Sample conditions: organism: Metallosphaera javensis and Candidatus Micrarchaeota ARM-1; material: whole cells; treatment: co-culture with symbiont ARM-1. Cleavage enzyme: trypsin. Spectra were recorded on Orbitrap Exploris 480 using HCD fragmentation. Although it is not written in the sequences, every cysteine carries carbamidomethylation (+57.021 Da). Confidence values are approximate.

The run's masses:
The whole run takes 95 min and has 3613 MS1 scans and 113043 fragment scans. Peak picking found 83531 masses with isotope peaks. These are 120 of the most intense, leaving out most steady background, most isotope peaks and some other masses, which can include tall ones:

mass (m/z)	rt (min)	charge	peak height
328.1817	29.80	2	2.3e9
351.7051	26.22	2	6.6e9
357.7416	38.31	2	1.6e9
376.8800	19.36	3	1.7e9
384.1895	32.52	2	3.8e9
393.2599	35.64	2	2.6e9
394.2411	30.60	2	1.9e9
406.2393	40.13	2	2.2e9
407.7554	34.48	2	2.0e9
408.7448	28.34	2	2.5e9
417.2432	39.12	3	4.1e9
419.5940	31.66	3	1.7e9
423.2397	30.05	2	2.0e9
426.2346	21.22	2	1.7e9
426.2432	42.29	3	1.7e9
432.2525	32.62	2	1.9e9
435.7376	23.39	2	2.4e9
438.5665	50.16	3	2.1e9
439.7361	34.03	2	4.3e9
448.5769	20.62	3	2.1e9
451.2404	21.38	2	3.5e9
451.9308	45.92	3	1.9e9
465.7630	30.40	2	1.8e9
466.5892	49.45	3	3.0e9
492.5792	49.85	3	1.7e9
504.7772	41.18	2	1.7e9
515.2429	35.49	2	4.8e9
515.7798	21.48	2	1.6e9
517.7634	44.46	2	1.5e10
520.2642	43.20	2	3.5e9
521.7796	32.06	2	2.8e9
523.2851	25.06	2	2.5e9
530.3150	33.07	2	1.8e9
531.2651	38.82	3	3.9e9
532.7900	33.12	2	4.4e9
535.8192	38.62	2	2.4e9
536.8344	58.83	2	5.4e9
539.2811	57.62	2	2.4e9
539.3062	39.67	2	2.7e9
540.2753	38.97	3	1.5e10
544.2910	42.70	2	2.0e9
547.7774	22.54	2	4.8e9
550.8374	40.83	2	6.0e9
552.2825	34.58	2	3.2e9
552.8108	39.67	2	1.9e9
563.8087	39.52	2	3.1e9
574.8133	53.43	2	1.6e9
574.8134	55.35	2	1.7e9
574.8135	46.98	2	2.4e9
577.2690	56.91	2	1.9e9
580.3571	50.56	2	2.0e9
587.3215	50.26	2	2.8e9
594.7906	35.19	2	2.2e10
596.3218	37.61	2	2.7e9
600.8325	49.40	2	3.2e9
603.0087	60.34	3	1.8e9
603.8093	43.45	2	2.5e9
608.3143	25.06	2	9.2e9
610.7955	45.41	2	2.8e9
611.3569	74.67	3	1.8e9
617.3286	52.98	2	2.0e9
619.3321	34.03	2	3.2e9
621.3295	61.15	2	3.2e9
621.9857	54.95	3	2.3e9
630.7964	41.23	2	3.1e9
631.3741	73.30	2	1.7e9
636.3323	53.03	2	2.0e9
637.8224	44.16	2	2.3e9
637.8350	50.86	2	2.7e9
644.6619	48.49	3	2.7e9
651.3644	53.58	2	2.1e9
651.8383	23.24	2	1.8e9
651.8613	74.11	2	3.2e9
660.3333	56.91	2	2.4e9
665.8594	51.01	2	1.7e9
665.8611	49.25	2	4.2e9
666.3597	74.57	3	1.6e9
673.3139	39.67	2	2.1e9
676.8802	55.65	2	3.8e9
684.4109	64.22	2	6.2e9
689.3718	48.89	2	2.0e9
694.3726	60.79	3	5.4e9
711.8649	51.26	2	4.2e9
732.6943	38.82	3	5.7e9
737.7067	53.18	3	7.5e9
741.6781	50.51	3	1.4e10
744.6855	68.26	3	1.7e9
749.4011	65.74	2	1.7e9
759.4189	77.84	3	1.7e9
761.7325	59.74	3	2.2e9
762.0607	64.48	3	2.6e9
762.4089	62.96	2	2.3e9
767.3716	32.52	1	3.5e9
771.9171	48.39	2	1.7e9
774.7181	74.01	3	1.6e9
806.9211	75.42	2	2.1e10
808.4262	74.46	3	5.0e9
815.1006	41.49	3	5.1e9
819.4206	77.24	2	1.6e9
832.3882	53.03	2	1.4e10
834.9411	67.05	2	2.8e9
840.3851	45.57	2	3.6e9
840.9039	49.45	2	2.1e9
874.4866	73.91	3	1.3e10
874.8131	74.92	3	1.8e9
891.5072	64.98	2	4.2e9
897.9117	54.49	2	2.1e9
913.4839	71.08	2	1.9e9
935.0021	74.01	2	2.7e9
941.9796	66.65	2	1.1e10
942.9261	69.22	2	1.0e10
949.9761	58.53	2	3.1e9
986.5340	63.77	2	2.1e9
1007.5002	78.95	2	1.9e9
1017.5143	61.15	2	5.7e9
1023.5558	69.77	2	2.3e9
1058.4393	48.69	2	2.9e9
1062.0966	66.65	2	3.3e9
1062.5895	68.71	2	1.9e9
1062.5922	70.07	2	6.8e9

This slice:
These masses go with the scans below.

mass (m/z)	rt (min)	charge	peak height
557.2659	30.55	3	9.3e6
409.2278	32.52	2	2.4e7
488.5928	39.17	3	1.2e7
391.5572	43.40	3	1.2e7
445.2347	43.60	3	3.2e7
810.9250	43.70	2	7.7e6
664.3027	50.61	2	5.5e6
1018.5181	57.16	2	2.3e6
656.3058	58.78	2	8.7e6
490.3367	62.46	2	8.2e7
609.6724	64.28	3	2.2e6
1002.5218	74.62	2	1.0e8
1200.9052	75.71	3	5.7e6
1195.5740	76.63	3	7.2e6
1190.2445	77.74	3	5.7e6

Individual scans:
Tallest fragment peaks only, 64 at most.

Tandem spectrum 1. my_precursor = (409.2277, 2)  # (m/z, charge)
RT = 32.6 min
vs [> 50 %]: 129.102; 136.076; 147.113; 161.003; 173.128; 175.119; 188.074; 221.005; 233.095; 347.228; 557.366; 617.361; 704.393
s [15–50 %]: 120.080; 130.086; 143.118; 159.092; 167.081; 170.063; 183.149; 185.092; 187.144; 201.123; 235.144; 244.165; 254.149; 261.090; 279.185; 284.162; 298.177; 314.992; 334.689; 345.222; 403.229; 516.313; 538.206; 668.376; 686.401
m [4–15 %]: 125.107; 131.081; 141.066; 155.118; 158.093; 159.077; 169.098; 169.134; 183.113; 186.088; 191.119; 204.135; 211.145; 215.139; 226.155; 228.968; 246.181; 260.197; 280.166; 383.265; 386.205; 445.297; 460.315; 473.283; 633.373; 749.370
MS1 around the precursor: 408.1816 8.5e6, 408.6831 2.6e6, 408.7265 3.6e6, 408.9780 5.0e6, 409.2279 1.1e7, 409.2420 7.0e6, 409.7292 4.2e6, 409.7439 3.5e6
Peak identities: 147.113: y1 +K; 260.197: y2 +L; 347.228: y3 +S; 460.315: y4 +I; 557.366: y5 +P; 279.185: y5(2+); 686.401: y6 +E; 261.090: b2 +ME; 129.102: y1-H2O; 130.086: y1-NH3; 233.095: a2; 280.166: int(PIS-H2O); 298.177: int(PIS)
Best hit: MEPISLK
Conf.: 0.99

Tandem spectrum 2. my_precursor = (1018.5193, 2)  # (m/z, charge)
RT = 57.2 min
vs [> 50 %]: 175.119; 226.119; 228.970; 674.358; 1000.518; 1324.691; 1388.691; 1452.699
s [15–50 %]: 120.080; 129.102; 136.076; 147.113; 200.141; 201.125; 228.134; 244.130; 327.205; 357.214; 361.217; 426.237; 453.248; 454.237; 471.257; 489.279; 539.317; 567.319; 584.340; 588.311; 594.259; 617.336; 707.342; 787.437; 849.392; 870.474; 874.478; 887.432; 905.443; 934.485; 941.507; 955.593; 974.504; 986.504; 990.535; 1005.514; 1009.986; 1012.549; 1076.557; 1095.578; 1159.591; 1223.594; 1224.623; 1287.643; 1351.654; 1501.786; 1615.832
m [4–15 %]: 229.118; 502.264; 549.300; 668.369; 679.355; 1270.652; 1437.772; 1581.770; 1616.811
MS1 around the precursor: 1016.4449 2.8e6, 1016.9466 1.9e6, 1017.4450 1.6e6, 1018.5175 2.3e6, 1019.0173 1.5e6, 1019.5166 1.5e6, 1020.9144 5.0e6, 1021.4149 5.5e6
Peak identities: 175.119: y1 +R; 361.217: y3 +SV; 489.279: y4 +Q; 617.336: y5 +Q; 674.358: y6 +G; 787.437: y7 +L; 934.485: y8 +M[+15.9949]; 1005.514: y9 +A; 1076.557: y10 +A; 1223.594: y11 +M[+15.9949]; 1351.654: y12 +Q; 1452.699: y13 +T; 244.130: b3 +GSV; 357.214: b4 +L; 471.257: b5 +N; 584.340: b6 +I; 870.474: y8-CH4SO; 1012.549: y10-CH4SO; 1159.591: y11-CH4SO; 1287.643: y12-CH4SO; 1388.691: y13-CH4SO; 1501.786: y14-CH4SO; 1615.832: y15-CH4SO; 226.119: b3-H2O; 453.248: b5-H2O; 454.237: b5-NH3; 567.319: b6-NH3; 668.369: b7-NH3; 200.141: int(LN-CO); 228.134: int(LN); 327.205: int(VLN)
Best hit: GSVLNITQM[+15.9949]AAM[+15.9949]LGQQSVR
Conf.: 0.99

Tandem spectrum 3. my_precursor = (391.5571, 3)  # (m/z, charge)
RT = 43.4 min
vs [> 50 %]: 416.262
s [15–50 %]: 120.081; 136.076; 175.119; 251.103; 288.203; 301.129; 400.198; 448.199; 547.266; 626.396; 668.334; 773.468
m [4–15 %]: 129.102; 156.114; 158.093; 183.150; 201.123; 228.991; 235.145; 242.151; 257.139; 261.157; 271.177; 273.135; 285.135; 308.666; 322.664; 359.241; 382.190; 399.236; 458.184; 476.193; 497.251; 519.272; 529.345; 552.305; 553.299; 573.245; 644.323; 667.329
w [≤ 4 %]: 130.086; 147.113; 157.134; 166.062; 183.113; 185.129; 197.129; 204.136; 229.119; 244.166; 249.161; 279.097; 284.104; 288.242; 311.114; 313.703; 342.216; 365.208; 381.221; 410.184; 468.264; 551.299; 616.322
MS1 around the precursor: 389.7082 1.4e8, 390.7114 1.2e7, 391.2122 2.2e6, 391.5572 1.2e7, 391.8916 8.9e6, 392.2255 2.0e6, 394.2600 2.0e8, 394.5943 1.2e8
Peak identities: 175.119: y1 +R; 288.203: y2 +L; 359.241: y3 +A; 416.262: y4 +G; 529.345: y5 +L; 626.396: y6 +P; 313.703: y6(2+); 773.468: y7 +F; 400.198: b3 +VYH; 547.266: b4 +F; 644.323: b5 +P; 322.664: b5(2+); 158.093: y1-NH3; 271.177: y2-NH3; 342.216: y3-NH3; 399.236: y4-NH3; 382.190: b3-H2O; 235.145: a2; 519.272: a4; 616.322: a5; 157.134: int(AL-CO); 185.129: int(AL); 242.151: int(LGA); 257.139: int(HF-CO); 273.135: int(YH-CO); 285.135: int(HF); 301.129: int(YH); 448.199: int(YHF); 120.081: immonium F; 136.076: immonium Y
Best hit: VYHFPLGALR
Conf.: 0.99

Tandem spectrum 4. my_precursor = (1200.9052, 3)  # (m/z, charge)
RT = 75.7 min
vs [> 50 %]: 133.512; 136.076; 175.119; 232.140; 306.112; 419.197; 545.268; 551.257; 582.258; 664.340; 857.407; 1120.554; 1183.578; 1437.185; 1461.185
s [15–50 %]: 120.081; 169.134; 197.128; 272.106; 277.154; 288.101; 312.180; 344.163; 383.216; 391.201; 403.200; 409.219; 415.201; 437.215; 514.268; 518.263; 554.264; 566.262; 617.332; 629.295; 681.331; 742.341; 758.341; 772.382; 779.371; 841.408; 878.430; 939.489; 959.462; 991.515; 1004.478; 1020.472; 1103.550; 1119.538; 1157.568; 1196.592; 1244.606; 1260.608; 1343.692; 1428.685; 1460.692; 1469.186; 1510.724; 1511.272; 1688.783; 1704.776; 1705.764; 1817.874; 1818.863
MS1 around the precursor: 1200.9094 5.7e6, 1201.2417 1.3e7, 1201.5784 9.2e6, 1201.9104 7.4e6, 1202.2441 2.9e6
Peak identities: 175.119: y1 +R; 312.180: y2 +H; 383.216: y3 +A; 772.382: y6 +EM[+15.9949]L; 1260.608: y10; 1704.776: y14; 1817.874: y15 +I; 1460.692: y25(2+); 306.112: b3 +ASM[+15.9949]; 419.197: b4 +L; 582.258: b5 +Y; 681.331: b6 +V; 779.371: y13-H2O(2+); 288.101: b3-H2O; 518.263: b5-CH4SO; 617.332: b6-CH4SO; 391.201: a4; 554.264: a5; 136.076: immonium Y; 1461.185: y25(2+) iso1; 1818.863: y15 iso1
Best hit: ASM[+15.9949]LYVPVMAVDEVYVIENNSPLYDEM[+15.9949]LAHR
Conf.: 0.90

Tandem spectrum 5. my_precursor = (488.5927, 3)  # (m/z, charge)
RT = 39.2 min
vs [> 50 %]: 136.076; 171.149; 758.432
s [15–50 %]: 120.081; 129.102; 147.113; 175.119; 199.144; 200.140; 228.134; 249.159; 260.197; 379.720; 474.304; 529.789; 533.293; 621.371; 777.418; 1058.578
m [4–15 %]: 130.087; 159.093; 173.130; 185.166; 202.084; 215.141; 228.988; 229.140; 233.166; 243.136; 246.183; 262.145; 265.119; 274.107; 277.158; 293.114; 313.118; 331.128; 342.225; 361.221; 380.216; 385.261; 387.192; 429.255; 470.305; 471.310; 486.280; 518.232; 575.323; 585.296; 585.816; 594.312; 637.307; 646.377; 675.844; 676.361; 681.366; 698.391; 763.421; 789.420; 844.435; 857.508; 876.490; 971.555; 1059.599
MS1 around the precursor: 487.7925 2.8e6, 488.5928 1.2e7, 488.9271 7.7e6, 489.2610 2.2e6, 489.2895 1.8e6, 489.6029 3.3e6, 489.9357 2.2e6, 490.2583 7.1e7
Peak identities: 175.119: y1 +R; 361.221: y3 +VS; 474.304: y4 +L; 621.371: y5 +F; 758.432: y6 +H; 379.720: y6(2+); 857.508: y7 +V; 429.255: y7(2+); 971.555: y8 +N; 486.280: y8(2+); 1058.578: y9 +S; 529.789: y9(2+); 594.312: y10(2+) +E; 675.844: y11(2+) +Y; 277.158: b2 +IY; 229.140: y4-NH3(2+); 249.159: a2; 202.084: int(SN); 265.119: int(YE-CO); 293.114: int(YE); 331.128: int(ESN); 120.081: immonium F; 136.076: immonium Y
Best hit: IYESNVHFLVSR
Conf.: 0.99

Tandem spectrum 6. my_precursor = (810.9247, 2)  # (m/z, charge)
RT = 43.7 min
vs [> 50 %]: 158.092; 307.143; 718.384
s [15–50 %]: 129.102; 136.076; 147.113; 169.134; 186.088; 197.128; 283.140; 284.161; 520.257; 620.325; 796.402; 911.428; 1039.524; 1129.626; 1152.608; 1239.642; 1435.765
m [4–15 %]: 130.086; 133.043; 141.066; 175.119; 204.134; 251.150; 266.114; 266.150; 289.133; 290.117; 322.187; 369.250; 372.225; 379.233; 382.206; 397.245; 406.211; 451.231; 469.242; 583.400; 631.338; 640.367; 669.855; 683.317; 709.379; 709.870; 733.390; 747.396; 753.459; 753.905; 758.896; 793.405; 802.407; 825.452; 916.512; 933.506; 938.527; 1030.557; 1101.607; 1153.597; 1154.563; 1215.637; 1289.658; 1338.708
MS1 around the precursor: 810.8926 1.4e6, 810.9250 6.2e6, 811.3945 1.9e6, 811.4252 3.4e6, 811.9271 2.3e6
Peak identities: 147.113: y1 +K; 307.143: y2 +C; 406.211: y3 +V; 520.257: y4 +N; 683.317: y5 +Y; 796.402: y6 +L; 911.428: y7 +D; 1039.524: y8 +K; 1152.608: y9 +I; 1239.642: y10 +S; 620.325: y10(2+); 1338.708: y11 +V; 669.855: y11(2+); 1435.765: y12 +P; 718.384: y12(2+); 753.905: y13(2+) +A; 186.088: b2 +NA; 283.140: b3 +P; 382.206: b4 +V; 469.242: b5 +S; 825.452: b8 +IKD; 938.527: b9 +L; 1101.607: b10 +Y; 1215.637: b11 +N; 129.102: y1-H2O; 130.086: y1-NH3; 289.133: y2-H2O; 290.117: y2-NH3; 709.379: y12-H2O(2+); 709.870: y12-NH3(2+); 266.114: b3-NH3; 451.231: b5-H2O; 158.092: a2; 802.407: precursor-NH3(2+); 169.134: int(PV-CO); 197.128: int(PV); 266.150: int(PVS-H2O); 284.161: int(PVS); 397.245: int(PVSI); 640.367: int(PVSIKD); 133.043: immonium C(cam); 136.076: immonium Y
Best hit: NAPVSIKDLYNVCK
Conf.: 0.99

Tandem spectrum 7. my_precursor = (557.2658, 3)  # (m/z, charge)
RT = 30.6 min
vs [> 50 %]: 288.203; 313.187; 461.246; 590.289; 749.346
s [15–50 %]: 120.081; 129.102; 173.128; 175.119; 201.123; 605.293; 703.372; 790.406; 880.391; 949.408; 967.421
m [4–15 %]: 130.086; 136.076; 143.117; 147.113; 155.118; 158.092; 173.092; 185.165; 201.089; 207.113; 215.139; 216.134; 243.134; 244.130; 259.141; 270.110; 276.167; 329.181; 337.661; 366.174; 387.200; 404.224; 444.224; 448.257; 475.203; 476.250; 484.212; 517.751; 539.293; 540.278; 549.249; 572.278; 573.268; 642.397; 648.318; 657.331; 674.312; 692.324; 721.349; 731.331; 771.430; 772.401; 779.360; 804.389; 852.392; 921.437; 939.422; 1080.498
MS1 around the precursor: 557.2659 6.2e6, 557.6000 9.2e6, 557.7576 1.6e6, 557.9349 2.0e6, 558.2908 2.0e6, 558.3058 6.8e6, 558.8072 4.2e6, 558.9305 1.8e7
Peak identities: 175.119: y1 +R; 276.167: y2 +T; 404.224: y3 +Q; 461.246: y4 +G; 590.289: y5 +E; 703.372: y6 +L; 790.406: y7 +S; 921.437: y8 +M; 329.181: b3 +KGE[+14.0157]; 476.250: b4 +F; 605.293: b5 +E; 692.324: b6 +S; 749.346: b7 +G; 880.391: b8 +M; 967.421: b9 +S; 484.212: b9(2+); 1080.498: b10 +L; 158.092: y1-NH3; 259.141: y2-NH3; 387.200: y3-NH3; 444.224: y4-NH3; 572.278: y5-H2O; 772.401: y7-H2O; 674.312: b6-H2O; 337.661: b6-H2O(2+); 731.331: b7-H2O; 366.174: b7-H2O(2+); 949.408: b9-H2O; 475.203: b9-H2O(2+); 448.257: a4; 721.349: a7; 852.392: a8; 939.422: a9; 173.128: int(SL-CO); 201.123: int(SL); 215.139: int(LE-CO); 243.134: int(LE); 120.081: immonium F
Best hit: KGE[+14.0157]FESGMSLEGQTR
Conf.: 0.50
Alternative assignments: K[+14.0157]GEFESGMSLEGQTR 0.35
Positional isomers that this scan does not fully resolve.

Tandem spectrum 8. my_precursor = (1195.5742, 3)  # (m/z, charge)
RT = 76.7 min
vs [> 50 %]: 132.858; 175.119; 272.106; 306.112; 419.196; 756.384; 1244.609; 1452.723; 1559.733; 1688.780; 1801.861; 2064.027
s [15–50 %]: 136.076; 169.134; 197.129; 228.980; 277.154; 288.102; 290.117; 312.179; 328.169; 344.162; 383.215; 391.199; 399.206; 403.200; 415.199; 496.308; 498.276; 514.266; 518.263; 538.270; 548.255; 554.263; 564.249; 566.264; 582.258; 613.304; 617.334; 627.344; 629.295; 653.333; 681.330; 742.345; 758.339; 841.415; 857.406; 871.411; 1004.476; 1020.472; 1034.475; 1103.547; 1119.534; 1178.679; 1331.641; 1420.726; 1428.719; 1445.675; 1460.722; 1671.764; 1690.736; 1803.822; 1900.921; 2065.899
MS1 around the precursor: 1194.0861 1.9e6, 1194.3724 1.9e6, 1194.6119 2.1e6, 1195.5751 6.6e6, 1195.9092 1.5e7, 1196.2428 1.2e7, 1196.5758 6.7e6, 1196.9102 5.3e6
Relative to scan 4, the neutral mass is about 15.99 Da lighter. The peaks in common include that scan's b3, b4, b5, b6, y1, y2 and y3. Shifted by that mass: scan 4's y6 to 756.384, y10 to 1244.609, y14 to 1688.780, y15 to 1801.861.
Peak identities: 175.119: y1 +R; 312.179: y2 +H; 383.215: y3 +A; 496.308: y4 +L; 627.344: y5 +M; 756.384: y6 +E; 871.411: y7 +D; 1034.475: y8 +Y; 1244.609: y10 +PL; 1331.641: y11 +S; 1445.675: y12 +N; 1559.733: y13 +N; 1688.780: y14 +E; 1801.861: y15 +I; 1900.921: y16 +V; 306.112: b3 +ASM[+15.9949]; 419.196: b4 +L; 582.258: b5 +Y; 681.330: b6 +V; 1671.764: y14-NH3; 288.102: b3-H2O; 518.263: b5-CH4SO; 564.249: b5-H2O; 617.334: b6-CH4SO; 391.199: a4; 554.263: a5; 653.333: a6; 169.134: int(VP-CO); 197.129: int(VP); 277.154: int(LY); 328.169: int(PVM); 399.206: int(PVMA); 498.276: int(PVMAV); 613.304: int(PVMAVD); 136.076: immonium Y
Best hit: ASM[+15.9949]LYVPVMAVDEVYVIENNSPLYDEMLAHR
Conf.: 0.98

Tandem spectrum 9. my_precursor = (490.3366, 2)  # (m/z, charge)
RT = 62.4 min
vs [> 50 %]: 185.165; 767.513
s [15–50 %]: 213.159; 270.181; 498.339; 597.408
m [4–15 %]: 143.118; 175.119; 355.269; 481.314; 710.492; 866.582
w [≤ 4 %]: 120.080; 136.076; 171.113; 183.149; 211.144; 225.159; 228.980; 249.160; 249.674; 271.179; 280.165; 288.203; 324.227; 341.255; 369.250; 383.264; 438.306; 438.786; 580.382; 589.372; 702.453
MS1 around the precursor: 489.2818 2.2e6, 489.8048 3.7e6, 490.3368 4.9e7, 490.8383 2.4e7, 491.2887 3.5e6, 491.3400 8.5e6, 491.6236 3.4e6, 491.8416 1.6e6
Peak identities: 175.119: y1 +R; 288.203: y2 +L; 498.339: y4 +PL; 249.674: y4(2+); 597.408: y5 +V; 710.492: y6 +I; 767.513: y7 +G; 866.582: y8 +V; 213.159: b2 +LV; 270.181: b3 +G; 383.264: b4 +I; 271.179: y2-NH3; 481.314: y4-NH3; 580.382: y5-NH3; 185.165: a2; 355.269: a4; 143.118: int(GI-CO); 171.113: int(GI); 183.149: int(PL-CO); 211.144: int(PL); 324.227: int(PLL); 369.250: int(VGIV)
Best hit: LVGIVPLLR
Conf.: 0.98

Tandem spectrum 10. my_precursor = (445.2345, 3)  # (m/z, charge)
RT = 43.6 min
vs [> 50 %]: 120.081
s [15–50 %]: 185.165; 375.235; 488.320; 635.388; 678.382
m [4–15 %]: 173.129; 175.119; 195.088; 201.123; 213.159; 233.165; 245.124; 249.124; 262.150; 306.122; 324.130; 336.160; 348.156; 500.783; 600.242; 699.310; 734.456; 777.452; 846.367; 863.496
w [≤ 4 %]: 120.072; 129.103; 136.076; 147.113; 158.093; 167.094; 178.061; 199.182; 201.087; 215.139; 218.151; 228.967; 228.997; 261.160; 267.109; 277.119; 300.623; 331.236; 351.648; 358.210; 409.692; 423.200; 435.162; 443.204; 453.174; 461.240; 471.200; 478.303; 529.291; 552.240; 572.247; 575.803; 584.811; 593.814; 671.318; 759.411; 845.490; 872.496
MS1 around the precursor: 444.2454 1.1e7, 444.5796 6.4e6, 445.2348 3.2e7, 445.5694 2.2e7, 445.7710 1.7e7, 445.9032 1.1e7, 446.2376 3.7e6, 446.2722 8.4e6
Peak identities: 175.119: y1 +R; 262.150: y2 +S; 375.235: y3 +L; 488.320: y4 +L; 635.388: y5 +F; 734.456: y6 +V; 863.496: y7 +E; 500.783: y8(2+) +H; 529.291: y9(2+) +G; 593.814: y10(2+) +E; 277.119: b2 +FE; 471.200: b4 +GH; 600.242: b5 +E; 300.623: b5(2+); 699.310: b6 +V; 158.093: y1-NH3; 245.124: y2-NH3; 358.210: y3-NH3; 845.490: y7-H2O; 584.811: y10-H2O(2+); 249.124: a2; 443.204: a4; 572.247: a5; 671.318: a6; 167.094: int(GH-CO); 173.129: int(LS-CO); 195.088: int(GH); 201.123: int(LS); 233.165: int(FL-CO); 261.160: int(FL); 267.109: int(HE); 306.122: int(EGH-H2O); 324.130: int(EGH); 423.200: int(GHEV); 453.174: int(EGHE); 120.081: immonium F
Best hit: FEGHEVFLLSR
Conf.: 0.99

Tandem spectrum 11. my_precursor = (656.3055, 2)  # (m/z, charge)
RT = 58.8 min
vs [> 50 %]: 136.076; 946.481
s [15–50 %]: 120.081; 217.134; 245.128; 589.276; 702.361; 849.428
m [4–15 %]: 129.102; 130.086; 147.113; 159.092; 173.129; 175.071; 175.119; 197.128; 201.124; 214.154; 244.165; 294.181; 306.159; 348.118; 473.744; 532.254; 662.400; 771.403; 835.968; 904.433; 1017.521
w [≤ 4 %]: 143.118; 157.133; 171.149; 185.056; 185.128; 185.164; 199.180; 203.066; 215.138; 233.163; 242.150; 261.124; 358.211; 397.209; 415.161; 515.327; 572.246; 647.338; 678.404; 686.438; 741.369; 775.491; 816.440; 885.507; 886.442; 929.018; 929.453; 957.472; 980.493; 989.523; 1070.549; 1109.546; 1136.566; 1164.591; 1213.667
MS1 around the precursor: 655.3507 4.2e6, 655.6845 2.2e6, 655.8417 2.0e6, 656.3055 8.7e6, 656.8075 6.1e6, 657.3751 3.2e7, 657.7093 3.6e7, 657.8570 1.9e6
Peak identities: 175.119: y1 +R; 306.159: y2 +M; 532.254: y4 +PE; 589.276: y5 +G; 702.361: y6 +L; 849.428: y7 +F; 946.481: y8 +P; 473.744: y8(2+); 1109.546: y9 +Y; 203.066: b2 +DS; 572.246: y5-NH3; 929.453: y8-NH3; 185.056: b2-H2O; 348.118: b3-H2O; 175.071: a2; 217.134: int(PF-CO); 245.128: int(PF); 261.124: int(YP); 358.211: int(PFL); 397.209: int(LGPE); 120.081: immonium F; 136.076: immonium Y
Best hit: DSYPFLGPEMR
Conf.: 0.99

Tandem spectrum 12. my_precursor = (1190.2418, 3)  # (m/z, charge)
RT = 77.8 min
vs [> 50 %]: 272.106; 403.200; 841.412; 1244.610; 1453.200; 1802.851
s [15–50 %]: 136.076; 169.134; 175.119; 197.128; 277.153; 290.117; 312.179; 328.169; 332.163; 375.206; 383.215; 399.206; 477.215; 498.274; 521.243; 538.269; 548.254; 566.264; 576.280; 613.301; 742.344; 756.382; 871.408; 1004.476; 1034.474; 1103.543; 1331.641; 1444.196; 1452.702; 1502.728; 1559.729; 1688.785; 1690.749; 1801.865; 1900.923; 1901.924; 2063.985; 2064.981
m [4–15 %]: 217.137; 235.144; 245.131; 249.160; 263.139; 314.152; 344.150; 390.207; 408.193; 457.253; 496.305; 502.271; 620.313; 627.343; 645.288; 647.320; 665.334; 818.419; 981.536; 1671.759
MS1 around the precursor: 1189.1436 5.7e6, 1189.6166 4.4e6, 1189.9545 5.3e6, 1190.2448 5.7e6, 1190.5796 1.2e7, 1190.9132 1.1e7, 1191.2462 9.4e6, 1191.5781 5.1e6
Relative to scan 8, this peptide measures about 16.00 Da lighter. The peaks in common include scan 8's y7, y8, y10, y11, y13, y14, y15 and y16. Moved by the same mass: that scan's b3 to 290.117, b4 to 403.200, b5 to 566.264, b6 to 665.334.
Peak identities: 175.119: y1 +R; 312.179: y2 +H; 383.215: y3 +A; 627.343: y5 +ML; 756.382: y6 +E; 871.408: y7 +D; 1034.474: y8 +Y; 1244.610: y10 +PL; 1331.641: y11 +S; 1559.729: y13 +NN; 1688.785: y14 +E; 1801.865: y15 +I; 1900.923: y16 +V; 2063.985: y17 +Y; 1452.702: y25(2+); 290.117: b3 +ASM; 403.200: b4 +L; 566.264: b5 +Y; 665.334: b6 +V; 1671.759: y14-NH3; 1444.196: y25-NH3(2+); 272.106: b3-H2O; 548.254: b5-H2O; 647.320: b6-H2O; 375.206: a4; 538.269: a5; 169.134: int(VP-CO); 197.128: int(VP); 217.137: int(ML-CO); 235.144: int(YV-CO); 245.131: int(ML); 249.160: int(LY-CO); 263.139: int(YV); 277.153: int(LY); 314.152: int(SML-H2O); 328.169: int(PVM); 332.163: int(SML); 399.206: int(PVMA); 408.193: int(MLY); 498.274: int(PVMAV); 613.301: int(PVMAVD); 136.076: immonium Y; 1453.200: y25(2+) iso1; 1901.924: y16 iso1; 2064.981: y17 iso1
Best hit: ASMLYVPVMAVDEVYVIENNSPLYDEMLAHR
Conf.: 0.99

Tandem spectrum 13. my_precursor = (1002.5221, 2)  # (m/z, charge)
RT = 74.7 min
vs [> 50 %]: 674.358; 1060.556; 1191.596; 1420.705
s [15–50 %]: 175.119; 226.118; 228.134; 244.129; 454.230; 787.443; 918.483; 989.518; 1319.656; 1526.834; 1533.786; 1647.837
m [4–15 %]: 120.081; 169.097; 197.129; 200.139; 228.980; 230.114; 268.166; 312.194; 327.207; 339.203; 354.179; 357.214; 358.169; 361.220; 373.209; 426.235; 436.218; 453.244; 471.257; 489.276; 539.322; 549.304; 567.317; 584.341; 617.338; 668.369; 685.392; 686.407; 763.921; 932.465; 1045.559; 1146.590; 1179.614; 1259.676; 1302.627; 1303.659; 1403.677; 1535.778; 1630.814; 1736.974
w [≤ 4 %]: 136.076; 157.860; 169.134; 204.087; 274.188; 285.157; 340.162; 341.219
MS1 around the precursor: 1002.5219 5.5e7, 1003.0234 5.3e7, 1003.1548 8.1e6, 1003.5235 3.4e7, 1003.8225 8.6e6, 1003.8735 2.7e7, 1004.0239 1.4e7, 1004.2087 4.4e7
Compared with scan 2, this peptide measures about 31.99 Da lighter. Shared peaks include that scan's b5, b6, y1, y3, y4, y5, y6 and y7. Moved by the same mass: scan 2's y11 to 1191.596, y12 to 1319.656, y13 to 1420.705.
Peak identities: 175.119: y1 +R; 274.188: y2 +V; 361.220: y3 +S; 489.276: y4 +Q; 617.338: y5 +Q; 674.358: y6 +G; 787.443: y7 +L; 918.483: y8 +M; 989.518: y9 +A; 1060.556: y10 +A; 1191.596: y11 +M; 1319.656: y12 +Q; 1420.705: y13 +T; 1533.786: y14 +I; 1647.837: y15 +N; 244.129: b3 +GSV; 357.214: b4 +L; 471.257: b5 +N; 584.341: b6 +I; 685.392: b7 +T; 1302.627: y12-NH3; 1403.677: y13-NH3; 1630.814: y15-NH3; 226.118: b3-H2O; 339.203: b4-H2O; 453.244: b5-H2O; 454.230: b5-NH3; 567.317: b6-NH3; 200.139: int(LN-CO); 228.134: int(LN); 230.114: int(TQ); 341.219: int(LNI)
Best hit: GSVLNITQMAAMLGQQSVR
Conf.: 0.99

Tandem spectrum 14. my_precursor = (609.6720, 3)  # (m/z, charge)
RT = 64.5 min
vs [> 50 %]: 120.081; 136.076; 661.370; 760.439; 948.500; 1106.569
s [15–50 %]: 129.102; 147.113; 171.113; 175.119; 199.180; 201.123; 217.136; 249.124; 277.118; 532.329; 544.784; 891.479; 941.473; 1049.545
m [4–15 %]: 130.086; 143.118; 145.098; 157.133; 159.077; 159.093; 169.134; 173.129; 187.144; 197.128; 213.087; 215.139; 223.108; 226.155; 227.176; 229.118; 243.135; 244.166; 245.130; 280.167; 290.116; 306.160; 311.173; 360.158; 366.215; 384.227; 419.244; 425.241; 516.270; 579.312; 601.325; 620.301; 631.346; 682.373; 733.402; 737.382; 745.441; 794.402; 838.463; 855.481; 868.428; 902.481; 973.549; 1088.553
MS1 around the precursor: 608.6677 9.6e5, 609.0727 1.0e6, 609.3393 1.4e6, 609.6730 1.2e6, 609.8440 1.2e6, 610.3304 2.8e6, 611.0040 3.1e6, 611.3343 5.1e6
Peak identities: 175.119: y1 +R; 902.481: y8; 201.123: b2 +LS; 280.167: b3-H2O; 173.129: a2
Best hit: LSPDLLTAIAKQAEAER picked at isotope +1
Conf.: 0.20
Alternative assignments: NAPSIIFIDEIDAIAPK 0.20
More than one sequence is compatible with the scan.

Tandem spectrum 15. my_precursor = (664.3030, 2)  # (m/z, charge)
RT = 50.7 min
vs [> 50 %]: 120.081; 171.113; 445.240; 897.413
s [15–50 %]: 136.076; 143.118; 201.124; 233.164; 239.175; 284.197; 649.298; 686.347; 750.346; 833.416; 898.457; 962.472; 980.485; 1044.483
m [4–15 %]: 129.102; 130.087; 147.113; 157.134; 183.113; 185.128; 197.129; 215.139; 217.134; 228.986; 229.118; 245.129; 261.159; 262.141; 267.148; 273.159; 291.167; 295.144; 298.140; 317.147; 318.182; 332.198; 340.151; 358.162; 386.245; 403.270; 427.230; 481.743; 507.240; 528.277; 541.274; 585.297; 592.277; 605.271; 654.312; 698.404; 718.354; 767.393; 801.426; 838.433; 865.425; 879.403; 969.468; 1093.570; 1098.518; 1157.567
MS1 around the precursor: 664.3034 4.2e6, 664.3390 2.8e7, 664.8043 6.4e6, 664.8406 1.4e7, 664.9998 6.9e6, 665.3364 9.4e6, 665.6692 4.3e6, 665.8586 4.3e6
Compared with scan 11, the neutral mass is about 15.99 Da heavier. Moved by the same mass, divided by the ion's charge: that scan's y5 to 605.271, y6 to 718.354, y7 to 865.425, y8 to 962.472, y8(2+) to 481.743.
Peak identities: 605.271: y5; 718.354: y6 +L; 865.425: y7 +F; 962.472: y8 +P; 481.743: y8(2+); 541.274: y5-CH4SO; 801.426: y7-CH4SO; 120.081: immonium F; 136.076: immonium Y
Best hit: DSYPFLGPEM[+15.9949]R
Conf.: 0.90

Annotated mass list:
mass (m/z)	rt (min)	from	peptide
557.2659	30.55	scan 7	KGE[+14.0157]FESGMSLEGQTR (site uncertain)
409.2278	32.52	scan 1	MEPISLK
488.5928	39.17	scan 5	IYESNVHFLVSR
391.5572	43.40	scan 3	VYHFPLGALR
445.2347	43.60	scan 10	FEGHEVFLLSR
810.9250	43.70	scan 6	NAPVSIKDLYNVCK
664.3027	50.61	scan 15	DSYPFLGPEM[+15.9949]R
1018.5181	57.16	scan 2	GSVLNITQM[+15.9949]AAM[+15.9949]LGQQSVR
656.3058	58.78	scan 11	DSYPFLGPEMR
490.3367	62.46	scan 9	LVGIVPLLR
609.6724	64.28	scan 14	LSPDLLTAIAKQAEAER picked at isotope +1 (only a guess)
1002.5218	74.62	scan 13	GSVLNITQMAAMLGQQSVR
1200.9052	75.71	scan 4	ASM[+15.9949]LYVPVMAVDEVYVIENNSPLYDEM[+15.9949]LAHR
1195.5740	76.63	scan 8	ASM[+15.9949]LYVPVMAVDEVYVIENNSPLYDEMLAHR
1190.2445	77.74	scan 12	ASMLYVPVMAVDEVYVIENNSPLYDEMLAHR